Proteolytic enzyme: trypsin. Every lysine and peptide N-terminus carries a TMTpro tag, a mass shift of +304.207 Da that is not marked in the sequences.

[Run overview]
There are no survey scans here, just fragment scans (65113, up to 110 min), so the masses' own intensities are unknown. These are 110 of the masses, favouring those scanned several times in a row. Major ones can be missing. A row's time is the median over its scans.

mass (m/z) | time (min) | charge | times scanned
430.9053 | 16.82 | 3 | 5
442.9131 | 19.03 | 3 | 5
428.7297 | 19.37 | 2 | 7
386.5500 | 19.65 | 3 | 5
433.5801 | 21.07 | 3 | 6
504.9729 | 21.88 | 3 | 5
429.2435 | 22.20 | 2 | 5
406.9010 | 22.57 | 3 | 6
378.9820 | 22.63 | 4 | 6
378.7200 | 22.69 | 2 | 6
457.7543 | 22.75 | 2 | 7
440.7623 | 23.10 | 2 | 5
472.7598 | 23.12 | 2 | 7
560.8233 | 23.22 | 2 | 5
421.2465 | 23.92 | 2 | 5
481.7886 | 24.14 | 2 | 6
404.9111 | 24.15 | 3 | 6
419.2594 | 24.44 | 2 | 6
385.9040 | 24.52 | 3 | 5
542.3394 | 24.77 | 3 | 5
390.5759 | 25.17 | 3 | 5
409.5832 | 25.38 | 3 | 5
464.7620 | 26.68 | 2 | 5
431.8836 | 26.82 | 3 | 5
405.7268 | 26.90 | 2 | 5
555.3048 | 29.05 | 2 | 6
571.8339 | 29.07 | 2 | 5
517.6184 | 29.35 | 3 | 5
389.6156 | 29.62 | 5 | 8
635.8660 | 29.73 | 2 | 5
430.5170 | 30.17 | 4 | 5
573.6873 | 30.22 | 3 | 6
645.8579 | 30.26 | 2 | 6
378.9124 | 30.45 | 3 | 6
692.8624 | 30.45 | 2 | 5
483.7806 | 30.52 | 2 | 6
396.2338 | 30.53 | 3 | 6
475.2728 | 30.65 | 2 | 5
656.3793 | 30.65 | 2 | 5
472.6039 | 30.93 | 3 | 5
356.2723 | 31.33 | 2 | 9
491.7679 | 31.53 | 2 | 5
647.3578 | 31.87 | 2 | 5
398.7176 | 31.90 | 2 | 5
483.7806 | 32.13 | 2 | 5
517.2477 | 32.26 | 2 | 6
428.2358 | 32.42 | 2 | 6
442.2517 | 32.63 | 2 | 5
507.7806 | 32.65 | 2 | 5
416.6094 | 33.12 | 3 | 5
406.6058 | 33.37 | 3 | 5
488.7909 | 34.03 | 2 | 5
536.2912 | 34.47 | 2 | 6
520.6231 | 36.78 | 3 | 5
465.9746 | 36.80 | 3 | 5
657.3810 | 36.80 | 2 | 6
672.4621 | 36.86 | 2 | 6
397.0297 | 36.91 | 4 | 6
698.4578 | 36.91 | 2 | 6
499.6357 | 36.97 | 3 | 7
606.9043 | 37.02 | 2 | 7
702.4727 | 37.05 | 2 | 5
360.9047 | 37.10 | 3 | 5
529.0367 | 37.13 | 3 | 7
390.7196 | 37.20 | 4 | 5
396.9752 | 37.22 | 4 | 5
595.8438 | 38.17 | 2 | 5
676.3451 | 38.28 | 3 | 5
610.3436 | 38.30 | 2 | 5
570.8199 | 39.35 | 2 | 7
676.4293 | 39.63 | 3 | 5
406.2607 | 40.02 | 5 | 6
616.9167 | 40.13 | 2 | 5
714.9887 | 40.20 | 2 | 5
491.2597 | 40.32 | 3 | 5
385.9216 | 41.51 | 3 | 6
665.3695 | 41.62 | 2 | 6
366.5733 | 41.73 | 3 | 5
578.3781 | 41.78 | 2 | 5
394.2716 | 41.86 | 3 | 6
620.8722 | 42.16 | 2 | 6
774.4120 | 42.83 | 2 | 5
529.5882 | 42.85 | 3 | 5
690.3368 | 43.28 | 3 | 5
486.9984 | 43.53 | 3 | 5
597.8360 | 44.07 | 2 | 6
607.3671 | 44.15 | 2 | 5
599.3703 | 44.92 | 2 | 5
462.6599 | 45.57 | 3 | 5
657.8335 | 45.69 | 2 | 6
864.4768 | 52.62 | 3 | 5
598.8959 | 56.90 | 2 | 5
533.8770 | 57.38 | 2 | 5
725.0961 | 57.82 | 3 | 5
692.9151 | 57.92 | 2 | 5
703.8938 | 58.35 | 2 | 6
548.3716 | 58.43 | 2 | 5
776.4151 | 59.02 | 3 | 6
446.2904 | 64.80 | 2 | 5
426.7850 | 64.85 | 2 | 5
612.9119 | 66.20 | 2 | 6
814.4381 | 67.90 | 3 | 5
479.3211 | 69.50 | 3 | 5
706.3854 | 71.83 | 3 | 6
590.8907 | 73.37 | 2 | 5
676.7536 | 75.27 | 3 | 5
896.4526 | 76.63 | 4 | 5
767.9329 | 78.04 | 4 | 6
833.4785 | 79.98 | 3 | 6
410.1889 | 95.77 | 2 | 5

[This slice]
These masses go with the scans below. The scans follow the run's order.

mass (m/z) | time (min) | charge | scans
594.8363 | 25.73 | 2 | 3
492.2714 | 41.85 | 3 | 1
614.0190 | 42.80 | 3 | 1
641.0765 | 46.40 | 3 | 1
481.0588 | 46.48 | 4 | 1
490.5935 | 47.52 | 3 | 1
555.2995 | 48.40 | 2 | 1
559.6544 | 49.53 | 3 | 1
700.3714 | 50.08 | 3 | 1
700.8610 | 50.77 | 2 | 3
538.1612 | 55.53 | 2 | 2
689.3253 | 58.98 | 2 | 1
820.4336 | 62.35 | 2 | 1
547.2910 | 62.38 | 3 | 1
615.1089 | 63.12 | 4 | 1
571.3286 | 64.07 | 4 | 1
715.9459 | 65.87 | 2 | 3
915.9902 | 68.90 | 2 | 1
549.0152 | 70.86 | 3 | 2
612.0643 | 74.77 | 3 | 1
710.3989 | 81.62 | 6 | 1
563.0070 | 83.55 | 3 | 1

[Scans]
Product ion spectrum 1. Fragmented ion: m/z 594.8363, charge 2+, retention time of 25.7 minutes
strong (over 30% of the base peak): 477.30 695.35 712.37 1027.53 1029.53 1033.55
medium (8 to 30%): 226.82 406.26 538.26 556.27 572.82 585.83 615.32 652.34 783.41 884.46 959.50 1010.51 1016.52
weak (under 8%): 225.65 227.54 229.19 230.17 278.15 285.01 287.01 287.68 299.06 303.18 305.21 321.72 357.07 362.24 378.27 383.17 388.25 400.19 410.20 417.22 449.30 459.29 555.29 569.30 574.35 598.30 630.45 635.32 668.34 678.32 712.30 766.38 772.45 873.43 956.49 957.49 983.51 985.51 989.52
Peptide: TAPPTNQR 99%
Assigned peaks: 303.18 [y2]; 417.22 [y3]; 615.32 [y5]; 712.37 [y6]; 783.41 [y7]; 406.26 [b1]; 477.30 [b2]; 574.35 [b3]; 772.45 [b5]; 400.19 [y3-17]; 598.30 [y5-17]; 695.35 [y6-17]; 766.38 [y7-17]; 459.29 [b2-18]; 378.27 [a1]; 449.30 [a2]; 585.83 [p-18^2+]; 410.20 [internal PPTN]; 538.26 [internal PPTNQ]; 305.21 [tag ion]

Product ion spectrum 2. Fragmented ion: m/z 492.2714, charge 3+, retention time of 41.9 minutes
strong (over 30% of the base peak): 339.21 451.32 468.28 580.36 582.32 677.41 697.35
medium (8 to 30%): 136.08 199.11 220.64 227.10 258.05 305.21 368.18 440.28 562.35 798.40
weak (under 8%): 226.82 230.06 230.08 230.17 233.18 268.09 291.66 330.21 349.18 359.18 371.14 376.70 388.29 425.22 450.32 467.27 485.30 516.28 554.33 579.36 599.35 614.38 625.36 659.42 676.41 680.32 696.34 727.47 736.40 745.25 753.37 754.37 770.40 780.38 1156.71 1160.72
Peptide: YNDTPEK 99%
Assigned peaks: 451.32 [y1]; 580.36 [y2]; 677.41 [y3]; 339.21 [y3^2+]; 468.28 [b1]; 582.32 [b2]; 697.35 [b3]; 798.40 [b4]; 562.35 [y2-18]; 330.21 [y3-18^2+]; 680.32 [b3-17]; 780.38 [b4-18]; 440.28 [a1]; 554.33 [a2]; 770.40 [a4]; 199.11 [internal TP]; 227.10 [internal PE]; 230.08 [internal ND]; 136.08 [imm Y]; 305.21 [tag ion]

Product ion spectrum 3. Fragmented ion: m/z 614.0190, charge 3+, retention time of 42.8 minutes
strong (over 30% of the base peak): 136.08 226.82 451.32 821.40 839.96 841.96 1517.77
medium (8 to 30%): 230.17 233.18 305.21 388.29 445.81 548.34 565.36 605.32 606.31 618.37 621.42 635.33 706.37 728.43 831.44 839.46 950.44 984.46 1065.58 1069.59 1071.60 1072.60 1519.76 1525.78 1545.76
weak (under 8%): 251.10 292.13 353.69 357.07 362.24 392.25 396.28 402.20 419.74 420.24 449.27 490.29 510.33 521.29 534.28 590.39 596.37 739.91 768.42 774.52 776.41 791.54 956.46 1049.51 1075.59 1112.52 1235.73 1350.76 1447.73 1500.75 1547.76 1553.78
Peptide: GQDSEEVIAKR 99%
Assigned peaks: 791.54 [y4]; 396.28 [y4^2+]; 445.81 [y5^2+]; 510.33 [y6^2+]; 1235.73 [y8]; 618.37 [y8^2+]; 1350.76 [y9]; 739.91 [y10^2+]; 362.24 [b1]; 490.29 [b2]; 605.32 [b3]; 821.40 [b5]; 950.44 [b6]; 1049.51 [b7]; 590.39 [y2-17]; 774.52 [y4-17]; 305.21 [tag ion]

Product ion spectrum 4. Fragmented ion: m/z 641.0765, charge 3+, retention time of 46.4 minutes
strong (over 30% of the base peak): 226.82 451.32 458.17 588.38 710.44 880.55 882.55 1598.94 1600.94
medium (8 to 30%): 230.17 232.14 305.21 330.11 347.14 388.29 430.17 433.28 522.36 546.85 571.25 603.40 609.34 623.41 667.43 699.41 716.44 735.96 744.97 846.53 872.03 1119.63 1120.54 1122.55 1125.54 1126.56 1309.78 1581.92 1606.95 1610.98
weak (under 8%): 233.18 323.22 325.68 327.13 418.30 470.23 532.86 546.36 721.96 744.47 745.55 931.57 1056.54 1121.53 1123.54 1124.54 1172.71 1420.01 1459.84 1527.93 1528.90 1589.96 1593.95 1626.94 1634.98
Peptide: QLNKLQHK 99%
Assigned peaks: 451.32 [y1]; 588.38 [y2]; 716.44 [y3]; 744.97 [y7^2+]; 433.28 [b1]; 546.36 [b2]; 546.85 [b4^2+]; 603.40 [b5^2+]; 667.43 [b6^2+]; 735.96 [b7^2+]; 699.41 [y3-17]; 305.21 [tag ion]

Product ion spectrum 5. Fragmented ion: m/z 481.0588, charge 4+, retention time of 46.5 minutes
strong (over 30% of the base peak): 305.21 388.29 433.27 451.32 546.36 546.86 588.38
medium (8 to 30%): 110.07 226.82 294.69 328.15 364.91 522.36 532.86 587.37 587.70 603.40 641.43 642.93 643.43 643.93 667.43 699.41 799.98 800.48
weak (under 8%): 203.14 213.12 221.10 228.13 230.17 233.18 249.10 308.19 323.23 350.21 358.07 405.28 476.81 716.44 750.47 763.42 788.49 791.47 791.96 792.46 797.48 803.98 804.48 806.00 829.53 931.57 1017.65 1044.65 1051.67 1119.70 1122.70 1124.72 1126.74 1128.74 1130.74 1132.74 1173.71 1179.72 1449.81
The same neutral mass as scan 4, in a different charge state and at about the same time. Shared peaks include scan 4's b1, b2, b4^2+, b5^2+, b6^2+, y1, y2 and y3.
Peptide: QLNKLQHK 99%
Assigned peaks: 451.32 [y1]; 588.38 [y2]; 294.69 [y2^2+]; 716.44 [y3]; 829.53 [y4]; 433.27 [b1]; 546.36 [b2]; 546.86 [b4^2+]; 603.40 [b5^2+]; 667.43 [b6^2+]; 699.41 [y3-17]; 350.21 [y3-17^2+]; 405.28 [a1]; 476.81 [p-17^4+]; 228.13 [internal LN]; 788.49 [internal NKLQ]; 110.07 [imm H]; 305.21 [tag ion]

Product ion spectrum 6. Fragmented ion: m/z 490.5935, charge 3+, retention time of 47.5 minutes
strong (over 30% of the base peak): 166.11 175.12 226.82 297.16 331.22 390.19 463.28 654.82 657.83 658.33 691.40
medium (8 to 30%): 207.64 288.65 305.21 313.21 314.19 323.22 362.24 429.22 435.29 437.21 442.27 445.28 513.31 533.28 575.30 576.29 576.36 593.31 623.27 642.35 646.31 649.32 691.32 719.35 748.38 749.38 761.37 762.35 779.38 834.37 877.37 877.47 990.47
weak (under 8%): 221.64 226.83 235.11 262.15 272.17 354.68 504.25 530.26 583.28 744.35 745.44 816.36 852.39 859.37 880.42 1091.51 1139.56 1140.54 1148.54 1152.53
Peptide: GTLDADFDRR 99%
Assigned peaks: 175.12 [y1]; 331.22 [y2]; 166.11 [y2^2+]; 593.31 [y4]; 297.16 [y4^2+]; 354.68 [y5^2+]; 779.38 [y6]; 390.19 [y6^2+]; 504.25 [y8^2+]; 362.24 [b1]; 463.28 [b2]; 576.36 [b3]; 691.40 [b4]; 1139.56 [b8]; 313.21 [y2-18]; 314.19 [y2-17]; 429.22 [y3-17]; 575.30 [y4-18]; 576.29 [y4-17]; 288.65 [y4-17^2+]; 691.32 [y5-17]; 761.37 [y6-18]; 762.35 [y6-17]; 990.47 [y8-17]; 1091.51 [y9-17]; 445.28 [b2-18]; 435.29 [a2]; 305.21 [tag ion]

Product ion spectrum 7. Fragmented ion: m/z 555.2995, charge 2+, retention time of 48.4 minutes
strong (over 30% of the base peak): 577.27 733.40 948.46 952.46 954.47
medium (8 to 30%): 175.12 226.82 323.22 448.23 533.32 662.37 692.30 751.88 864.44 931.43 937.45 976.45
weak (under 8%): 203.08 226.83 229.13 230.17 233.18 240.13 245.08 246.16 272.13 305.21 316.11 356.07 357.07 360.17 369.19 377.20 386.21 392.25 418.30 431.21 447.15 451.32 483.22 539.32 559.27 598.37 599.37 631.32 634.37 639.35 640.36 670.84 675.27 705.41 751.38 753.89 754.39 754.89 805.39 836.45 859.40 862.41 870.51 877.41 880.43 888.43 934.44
Peptide: LDEAMAR 99%
Assigned peaks: 175.12 [y1]; 246.16 [y2]; 377.20 [y3]; 448.23 [y4]; 577.27 [y5]; 692.30 [y6]; 418.30 [b1]; 533.32 [b2]; 662.37 [b3]; 733.40 [b4]; 864.44 [b5]; 229.13 [y2-17]; 360.17 [y3-17]; 431.21 [y4-17]; 559.27 [y5-18]; 675.27 [y6-17]; 634.37 [a3]; 705.41 [a4]; 836.45 [a5]; 316.11 [internal DEA]; 447.15 [internal DEAM]; 305.21 [tag ion]

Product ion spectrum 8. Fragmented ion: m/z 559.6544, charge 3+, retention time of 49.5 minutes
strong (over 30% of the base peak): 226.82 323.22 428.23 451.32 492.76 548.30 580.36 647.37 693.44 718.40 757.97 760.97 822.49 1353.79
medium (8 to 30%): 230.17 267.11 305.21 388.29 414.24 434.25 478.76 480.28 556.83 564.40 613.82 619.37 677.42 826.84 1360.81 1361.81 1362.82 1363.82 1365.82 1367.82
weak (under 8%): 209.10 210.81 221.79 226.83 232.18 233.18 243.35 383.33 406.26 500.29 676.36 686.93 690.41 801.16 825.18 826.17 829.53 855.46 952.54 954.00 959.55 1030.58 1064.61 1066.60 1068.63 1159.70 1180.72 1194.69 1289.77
Peptide: ENVAHELEK 99%
Assigned peaks: 451.32 [y1]; 580.36 [y2]; 693.44 [y3]; 822.49 [y4]; 959.55 [y5]; 480.28 [y5^2+]; 1030.58 [y6]; 434.25 [b1]; 548.30 [b2]; 647.37 [b3]; 718.40 [b4]; 855.46 [b5]; 428.23 [b5^2+]; 492.76 [b6^2+]; 613.82 [b8^2+]; 406.26 [a1]; 619.37 [a3]; 690.41 [a4]; 209.10 [internal AH]; 267.11 [internal HE]; 305.21 [tag ion]

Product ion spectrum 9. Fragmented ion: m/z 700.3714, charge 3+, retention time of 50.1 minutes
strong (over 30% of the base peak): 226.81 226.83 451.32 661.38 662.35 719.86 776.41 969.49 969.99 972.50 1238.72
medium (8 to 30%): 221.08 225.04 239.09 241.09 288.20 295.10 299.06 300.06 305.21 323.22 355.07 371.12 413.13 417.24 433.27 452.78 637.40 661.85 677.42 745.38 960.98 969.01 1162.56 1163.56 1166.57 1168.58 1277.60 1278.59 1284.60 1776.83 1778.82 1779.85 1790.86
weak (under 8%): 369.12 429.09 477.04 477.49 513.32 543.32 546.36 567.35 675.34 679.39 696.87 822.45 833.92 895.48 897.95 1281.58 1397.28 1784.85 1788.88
Peptide: QLDN[+0.9840]GQSREEWK 99%
Assigned peaks: 451.32 [y1]; 637.40 [y2]; 895.48 [y4]; 662.35 [y8^2+]; 719.86 [y9^2+]; 833.92 [y11^2+]; 433.27 [b1]; 546.36 [b2]; 661.38 [b3]; 776.41 [b4]; 305.21 [tag ion]

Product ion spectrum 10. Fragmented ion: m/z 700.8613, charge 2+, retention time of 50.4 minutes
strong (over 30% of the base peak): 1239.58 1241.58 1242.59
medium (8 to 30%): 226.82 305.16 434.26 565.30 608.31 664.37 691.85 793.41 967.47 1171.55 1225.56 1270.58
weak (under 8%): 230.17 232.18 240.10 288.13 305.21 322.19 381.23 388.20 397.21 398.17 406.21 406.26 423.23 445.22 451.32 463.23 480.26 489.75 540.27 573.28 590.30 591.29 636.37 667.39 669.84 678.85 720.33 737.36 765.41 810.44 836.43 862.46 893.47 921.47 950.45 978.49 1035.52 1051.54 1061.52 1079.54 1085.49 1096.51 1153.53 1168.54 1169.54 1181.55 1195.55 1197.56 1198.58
Peptide: EMVEQGTFR 99%
Assigned peaks: 322.19 [y2]; 423.23 [y3]; 480.26 [y4]; 608.31 [y5]; 737.36 [y6]; 836.43 [y7]; 967.47 [y8]; 434.26 [b1]; 565.30 [b2]; 664.37 [b3]; 793.41 [b4]; 921.47 [b5]; 978.49 [b6]; 1079.54 [b7]; 305.16 [y2-17]; 406.21 [y3-17]; 463.23 [y4-17]; 590.30 [y5-18]; 591.29 [y5-17]; 720.33 [y6-17]; 1061.52 [b7-18]; 406.26 [a1]; 636.37 [a3]; 765.41 [a4]; 893.47 [a5]; 1051.54 [a7]; 691.85 [p-18^2+]; 305.21 [tag ion]

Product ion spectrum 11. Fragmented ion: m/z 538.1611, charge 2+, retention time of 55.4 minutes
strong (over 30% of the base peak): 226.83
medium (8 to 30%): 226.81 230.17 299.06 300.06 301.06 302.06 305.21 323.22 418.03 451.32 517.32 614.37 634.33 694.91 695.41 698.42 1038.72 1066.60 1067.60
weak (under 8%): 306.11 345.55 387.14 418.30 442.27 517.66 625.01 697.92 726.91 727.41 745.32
Peptide: no peptide assigned

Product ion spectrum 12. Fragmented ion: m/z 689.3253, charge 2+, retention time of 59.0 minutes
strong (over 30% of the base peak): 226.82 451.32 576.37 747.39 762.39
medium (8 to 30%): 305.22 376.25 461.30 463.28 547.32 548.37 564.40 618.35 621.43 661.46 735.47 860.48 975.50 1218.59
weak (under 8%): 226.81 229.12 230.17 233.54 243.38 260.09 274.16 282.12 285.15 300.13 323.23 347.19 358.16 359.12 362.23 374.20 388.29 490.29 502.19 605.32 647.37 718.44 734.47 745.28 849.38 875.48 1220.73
Peptide: none found

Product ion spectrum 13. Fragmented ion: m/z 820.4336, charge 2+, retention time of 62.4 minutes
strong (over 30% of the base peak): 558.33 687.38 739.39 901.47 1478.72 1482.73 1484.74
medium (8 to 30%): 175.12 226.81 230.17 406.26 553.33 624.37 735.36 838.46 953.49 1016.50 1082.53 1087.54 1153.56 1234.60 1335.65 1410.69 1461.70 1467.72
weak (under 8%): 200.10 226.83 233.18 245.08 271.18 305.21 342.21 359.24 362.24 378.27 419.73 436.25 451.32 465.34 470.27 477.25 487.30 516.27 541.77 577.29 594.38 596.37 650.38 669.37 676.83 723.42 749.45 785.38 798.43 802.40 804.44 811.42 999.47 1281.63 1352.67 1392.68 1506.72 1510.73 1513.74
Peptide: TFADVDEAQALR 99%
Assigned peaks: 175.12 [y1]; 359.24 [y3]; 487.30 [y4]; 558.33 [y5]; 687.38 [y6]; 802.40 [y7]; 901.47 [y8]; 1016.50 [y9]; 1087.54 [y10]; 1234.60 [y11]; 406.26 [b1]; 553.33 [b2]; 624.37 [b3]; 739.39 [b4]; 838.46 [b5]; 953.49 [b6]; 1082.53 [b7]; 1153.56 [b8]; 1281.63 [b9]; 1352.67 [b10]; 271.18 [y2-17]; 342.21 [y3-17]; 470.27 [y4-17]; 669.37 [y6-18]; 785.38 [y7-17]; 999.47 [y9-17]; 378.27 [a1]; 596.37 [a3]; 811.42 [p-18^2+]; 200.10 [internal AQ]; 245.08 [internal DE]; 305.21 [tag ion]

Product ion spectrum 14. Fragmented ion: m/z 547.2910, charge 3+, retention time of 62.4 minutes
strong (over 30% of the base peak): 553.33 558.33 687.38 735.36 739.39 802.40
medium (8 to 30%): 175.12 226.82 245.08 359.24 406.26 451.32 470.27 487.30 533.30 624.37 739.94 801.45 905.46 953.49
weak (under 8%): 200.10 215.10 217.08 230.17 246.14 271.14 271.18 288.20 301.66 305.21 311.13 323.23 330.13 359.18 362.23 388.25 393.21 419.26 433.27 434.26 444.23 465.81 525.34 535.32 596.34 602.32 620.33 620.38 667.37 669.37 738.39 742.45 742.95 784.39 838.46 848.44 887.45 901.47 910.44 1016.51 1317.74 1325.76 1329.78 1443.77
The same neutral mass as scan 13, at another charge and at about the same time. The peaks in common include scan 13's y1, y3, y4, y5, y6, y7, y8 and y9.
Peptide: TFADVDEAQALR 99%
Assigned peaks: 175.12 [y1]; 288.20 [y2]; 359.24 [y3]; 487.30 [y4]; 558.33 [y5]; 687.38 [y6]; 802.40 [y7]; 901.47 [y8]; 1016.51 [y9]; 406.26 [b1]; 553.33 [b2]; 624.37 [b3]; 739.39 [b4]; 838.46 [b5]; 953.49 [b6]; 271.18 [y2-17]; 470.27 [y4-17]; 669.37 [y6-18]; 784.39 [y7-18]; 535.32 [b2-18]; 525.34 [a2]; 200.10 [internal AQ]; 215.10 [internal DV]; 217.08 [internal DE-28]; 245.08 [internal DE]; 271.14 [internal AQA]; 330.13 [internal DVD]; 305.21 [tag ion]

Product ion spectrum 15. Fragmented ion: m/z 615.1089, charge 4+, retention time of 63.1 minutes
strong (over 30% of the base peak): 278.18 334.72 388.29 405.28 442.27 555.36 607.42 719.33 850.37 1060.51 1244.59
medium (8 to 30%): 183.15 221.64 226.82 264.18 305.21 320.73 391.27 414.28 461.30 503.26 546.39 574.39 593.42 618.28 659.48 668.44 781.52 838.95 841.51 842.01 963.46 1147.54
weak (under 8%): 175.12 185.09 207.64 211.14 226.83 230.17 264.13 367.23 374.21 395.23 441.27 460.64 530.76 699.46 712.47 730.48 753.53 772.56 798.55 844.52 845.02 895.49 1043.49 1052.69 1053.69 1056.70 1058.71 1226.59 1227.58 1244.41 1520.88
Peptide: HILLKPSPIMTDEQAR 99%
Assigned peaks: 175.12 [y1]; 374.21 [y3]; 503.26 [y4]; 618.28 [y5]; 719.33 [y6]; 850.37 [y7]; 963.46 [y8]; 1060.51 [y9]; 530.76 [y9^2+]; 1147.54 [y10]; 1244.59 [y11]; 838.95 [y12^2+]; 895.49 [y13^2+]; 442.27 [b1]; 221.64 [b1^2+]; 555.36 [b2]; 278.18 [b2^2+]; 668.44 [b3]; 334.72 [b3^2+]; 781.52 [b4]; 391.27 [b4^2+]; 607.42 [b5^2+]; 405.28 [b5^3+]; 699.46 [b7^2+]; 1043.49 [y9-17]; 1226.59 [y11-18]; 414.28 [a1]; 753.53 [a4]; 183.15 [internal PI-28]; 185.09 [internal PS]; 211.14 [internal PI]; 395.23 [internal PSPI]; 546.39 [internal LK]; 659.48 [internal LLK]; 730.48 [internal LKPS]; 772.56 [internal ILLK]; 305.21 [tag ion]; 1227.58 [y11-18 isotope]

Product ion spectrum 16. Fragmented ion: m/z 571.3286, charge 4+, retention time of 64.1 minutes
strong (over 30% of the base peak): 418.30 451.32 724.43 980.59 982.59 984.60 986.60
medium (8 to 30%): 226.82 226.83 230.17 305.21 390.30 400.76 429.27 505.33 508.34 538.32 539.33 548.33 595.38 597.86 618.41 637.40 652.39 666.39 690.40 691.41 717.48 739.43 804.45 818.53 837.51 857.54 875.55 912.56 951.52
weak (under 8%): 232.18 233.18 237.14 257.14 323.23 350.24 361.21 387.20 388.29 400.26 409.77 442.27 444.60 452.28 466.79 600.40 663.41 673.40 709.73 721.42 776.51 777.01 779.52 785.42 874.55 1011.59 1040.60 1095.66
Peptide: LTGNNFHVYLKPDR 99%
Assigned peaks: 387.20 [y3]; 466.79 [y5^2+]; 1095.66 [y6]; 548.33 [y6^2+]; 597.86 [y7^2+]; 666.39 [y8^2+]; 444.60 [y8^3+]; 418.30 [b1]; 804.45 [b5]; 951.52 [b6]; 539.33 [y6-18^2+]; 390.30 [a1]; 305.21 [tag ion]
Probable second peptide in the scan: LVTVTGVSGSGK (3+), giving 451.32 [y1]; 508.34 [y2]; 595.38 [y3]; 618.41 [b3]; 652.39 [y4]; 717.48 [b4]; 739.43 [y5]; 818.53 [b5]; 875.55 [b6]

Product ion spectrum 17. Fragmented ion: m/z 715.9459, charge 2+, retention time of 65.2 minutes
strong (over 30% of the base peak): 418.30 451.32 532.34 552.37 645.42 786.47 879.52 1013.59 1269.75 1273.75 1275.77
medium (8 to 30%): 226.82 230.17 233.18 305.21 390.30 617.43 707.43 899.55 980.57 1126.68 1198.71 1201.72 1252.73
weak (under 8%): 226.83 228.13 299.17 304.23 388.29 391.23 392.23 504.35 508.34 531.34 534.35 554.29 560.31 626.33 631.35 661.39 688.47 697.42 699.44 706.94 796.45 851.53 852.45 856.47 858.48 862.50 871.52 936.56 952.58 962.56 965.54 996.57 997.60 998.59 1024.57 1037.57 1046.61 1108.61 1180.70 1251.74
Peptide: INLAYTK 95%
Assigned peaks: 451.32 [y1]; 552.37 [y2]; 786.47 [y4]; 899.55 [y5]; 1013.59 [y6]; 418.30 [b1]; 532.34 [b2]; 645.42 [b3]; 879.52 [b5]; 980.57 [b6]; 534.35 [y2-18]; 697.42 [y3-18]; 996.57 [y6-17]; 699.44 [b4-17]; 862.50 [b5-17]; 962.56 [b6-18]; 390.30 [a1]; 504.35 [a2]; 617.43 [a3]; 851.53 [a5]; 952.58 [a6]; 706.94 [p-18^2+]; 707.43 [p-17^2+]; 228.13 [internal NL]; 299.17 [internal NLA]; 305.21 [tag ion]

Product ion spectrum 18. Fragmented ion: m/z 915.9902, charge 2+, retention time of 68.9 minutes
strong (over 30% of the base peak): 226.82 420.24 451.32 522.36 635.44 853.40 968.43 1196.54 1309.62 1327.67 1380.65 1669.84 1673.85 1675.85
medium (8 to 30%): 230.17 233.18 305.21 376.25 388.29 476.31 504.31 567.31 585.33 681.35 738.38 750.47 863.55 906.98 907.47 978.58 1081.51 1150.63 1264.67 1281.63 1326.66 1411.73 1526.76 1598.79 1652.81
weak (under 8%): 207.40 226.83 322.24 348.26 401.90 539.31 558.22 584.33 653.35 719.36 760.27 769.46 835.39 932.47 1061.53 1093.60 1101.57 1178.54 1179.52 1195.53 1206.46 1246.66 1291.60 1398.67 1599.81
Peptide: DFNGDDLDLAK 99%
Assigned peaks: 451.32 [y1]; 522.36 [y2]; 635.44 [y3]; 750.47 [y4]; 863.55 [y5]; 978.58 [y6]; 1093.60 [y7]; 1150.63 [y8]; 1264.67 [y9]; 1411.73 [y10]; 420.24 [b1]; 567.31 [b2]; 681.35 [b3]; 738.38 [b4]; 853.40 [b5]; 968.43 [b6]; 1081.51 [b7]; 1196.54 [b8]; 1309.62 [b9]; 1380.65 [b10]; 1246.66 [y9-18]; 835.39 [b5-18]; 1178.54 [b8-18]; 1179.52 [b8-17]; 539.31 [a2]; 653.35 [a3]; 1281.63 [a9]; 906.98 [p-18^2+]; 907.47 [p-17^2+]; 305.21 [tag ion]

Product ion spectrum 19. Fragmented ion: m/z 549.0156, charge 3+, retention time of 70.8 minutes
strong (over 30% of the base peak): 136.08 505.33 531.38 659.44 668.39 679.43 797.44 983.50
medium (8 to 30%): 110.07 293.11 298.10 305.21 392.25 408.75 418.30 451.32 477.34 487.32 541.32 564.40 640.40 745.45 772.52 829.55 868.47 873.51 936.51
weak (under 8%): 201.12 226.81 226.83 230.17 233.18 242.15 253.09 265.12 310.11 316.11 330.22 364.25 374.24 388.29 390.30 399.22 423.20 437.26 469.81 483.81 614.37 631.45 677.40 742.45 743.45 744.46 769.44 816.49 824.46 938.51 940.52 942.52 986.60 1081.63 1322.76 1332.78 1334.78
Peptide: LIQLGHDLK 99%
Assigned peaks: 451.32 [y1]; 564.40 [y2]; 679.43 [y3]; 816.49 [y4]; 408.75 [y4^2+]; 873.51 [y5]; 437.26 [y5^2+]; 986.60 [y6]; 614.37 [y8^2+]; 418.30 [b1]; 531.38 [b2]; 659.44 [b3]; 772.52 [b4]; 829.55 [b5]; 483.81 [b6^2+]; 1081.63 [b7]; 541.32 [b7^2+]; 390.30 [a1]; 631.45 [a3]; 310.11 [internal GHD]; 423.20 [internal LGHD]; 110.07 [imm H]; 305.21 [tag ion]

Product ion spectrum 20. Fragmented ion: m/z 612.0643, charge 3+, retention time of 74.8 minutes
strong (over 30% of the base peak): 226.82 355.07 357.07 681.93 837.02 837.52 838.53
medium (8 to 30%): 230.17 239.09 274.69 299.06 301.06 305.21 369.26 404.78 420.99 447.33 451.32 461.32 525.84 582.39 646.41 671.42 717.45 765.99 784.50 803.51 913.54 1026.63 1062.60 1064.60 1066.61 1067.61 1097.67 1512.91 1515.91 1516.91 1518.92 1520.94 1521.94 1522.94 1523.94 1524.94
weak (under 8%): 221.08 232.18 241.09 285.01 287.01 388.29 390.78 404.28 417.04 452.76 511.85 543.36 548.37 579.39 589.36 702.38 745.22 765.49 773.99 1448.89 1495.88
Peptide: KAIEIGAAALIR 99%
Assigned peaks: 543.36 [y5]; 671.42 [y7]; 784.50 [y8]; 913.54 [y9]; 1026.63 [y10]; 1097.67 [y11]; 369.26 [b1^2+]; 404.78 [b2^2+]; 461.32 [b3^2+]; 525.84 [b4^2+]; 646.41 [b7^2+]; 681.93 [b8^2+]; 717.45 [b9^2+]; 773.99 [b10^2+]; 305.21 [tag ion]

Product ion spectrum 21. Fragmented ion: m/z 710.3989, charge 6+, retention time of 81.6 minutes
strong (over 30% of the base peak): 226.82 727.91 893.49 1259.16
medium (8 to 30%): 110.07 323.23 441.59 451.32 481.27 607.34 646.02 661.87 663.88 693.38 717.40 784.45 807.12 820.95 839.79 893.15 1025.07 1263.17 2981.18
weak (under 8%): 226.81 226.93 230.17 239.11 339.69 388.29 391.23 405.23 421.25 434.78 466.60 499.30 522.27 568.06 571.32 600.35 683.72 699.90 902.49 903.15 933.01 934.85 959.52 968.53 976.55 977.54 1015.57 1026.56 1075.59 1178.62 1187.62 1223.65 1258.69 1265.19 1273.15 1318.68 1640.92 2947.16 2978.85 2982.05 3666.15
Peptide: MKETDIAGILTSTHTIALVGASDKPDRPSYR picked at isotope +1 90%
Assigned peaks: 522.27 [y4]; 339.69 [y5^2+]; 661.87 [y8^2+]; 441.59 [y8^3+]; 933.01 [y14^2+]; 968.53 [y15^2+]; 646.02 [y15^3+]; 1025.07 [y16^2+]; 683.72 [y16^3+]; 1075.59 [y17^2+]; 717.40 [y17^3+]; 934.85 [y23^3+]; 977.54 [y25^3+]; 434.78 [b2^2+]; 499.30 [b3^2+]; 607.34 [b5^2+]; 663.88 [b6^2+]; 727.91 [b8^2+]; 784.45 [b9^2+]; 959.52 [y15-18^2+]; 976.55 [b13-18^2+]; 110.07 [imm H]

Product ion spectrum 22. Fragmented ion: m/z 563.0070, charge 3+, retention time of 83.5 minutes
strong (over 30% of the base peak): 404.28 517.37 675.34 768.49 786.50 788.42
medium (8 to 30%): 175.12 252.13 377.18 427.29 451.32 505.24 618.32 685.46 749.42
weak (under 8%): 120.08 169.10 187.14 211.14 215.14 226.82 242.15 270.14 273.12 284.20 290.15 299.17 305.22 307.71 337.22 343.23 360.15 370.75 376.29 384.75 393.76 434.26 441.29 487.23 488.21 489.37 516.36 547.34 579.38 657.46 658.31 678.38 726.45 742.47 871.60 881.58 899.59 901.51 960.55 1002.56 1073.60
Peptide: VIPATILGIQSDR 99%
Assigned peaks: 175.12 [y1]; 290.15 [y2]; 377.18 [y3]; 505.24 [y4]; 618.32 [y5]; 675.34 [y6]; 788.42 [y7]; 901.51 [y8]; 1002.56 [y9]; 1073.60 [y10]; 404.28 [b1]; 517.37 [b2]; 685.46 [b4]; 786.50 [b5]; 899.59 [b6]; 273.12 [y2-17]; 360.15 [y3-17]; 487.23 [y4-18]; 488.21 [y4-17]; 658.31 [y6-17]; 768.49 [b5-18]; 881.58 [b6-18]; 376.29 [a1]; 489.37 [a2]; 657.46 [a4]; 871.60 [a6]; 169.10 [internal PA]; 187.14 [internal TI-28]; 211.14 [internal IP]; 215.14 [internal TI]; 242.15 [internal IQ]; 252.13 [internal PAT-18]; 270.14 [internal PAT]; 284.20 [internal ILG]; 299.17 [internal GIQ]; 305.22 [tag ion]

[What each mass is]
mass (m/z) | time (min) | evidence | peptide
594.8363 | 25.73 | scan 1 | TAPPTNQR
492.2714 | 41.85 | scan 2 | YNDTPEK
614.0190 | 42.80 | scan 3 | GQDSEEVIAKR
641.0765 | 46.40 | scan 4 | QLNKLQHK
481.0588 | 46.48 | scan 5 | QLNKLQHK
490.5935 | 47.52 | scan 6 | GTLDADFDRR
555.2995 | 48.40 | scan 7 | LDEAMAR
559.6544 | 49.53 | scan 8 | ENVAHELEK
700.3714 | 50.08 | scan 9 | QLDN[+0.9840]GQSREEWK
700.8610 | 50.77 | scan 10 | EMVEQGTFR
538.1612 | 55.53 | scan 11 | no label
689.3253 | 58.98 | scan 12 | no label
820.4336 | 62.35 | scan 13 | TFADVDEAQALR
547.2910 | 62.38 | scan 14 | TFADVDEAQALR
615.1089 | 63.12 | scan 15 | HILLKPSPIMTDEQAR
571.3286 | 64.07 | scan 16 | LTGNNFHVYLKPDR
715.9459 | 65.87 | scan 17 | INLAYTK
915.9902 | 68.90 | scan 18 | DFNGDDLDLAK
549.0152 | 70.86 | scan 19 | LIQLGHDLK
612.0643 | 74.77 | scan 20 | KAIEIGAAALIR
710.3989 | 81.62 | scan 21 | MKETDIAGILTSTHTIALVGASDKPDRPSYR picked at isotope +1
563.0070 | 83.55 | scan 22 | VIPATILGIQSDR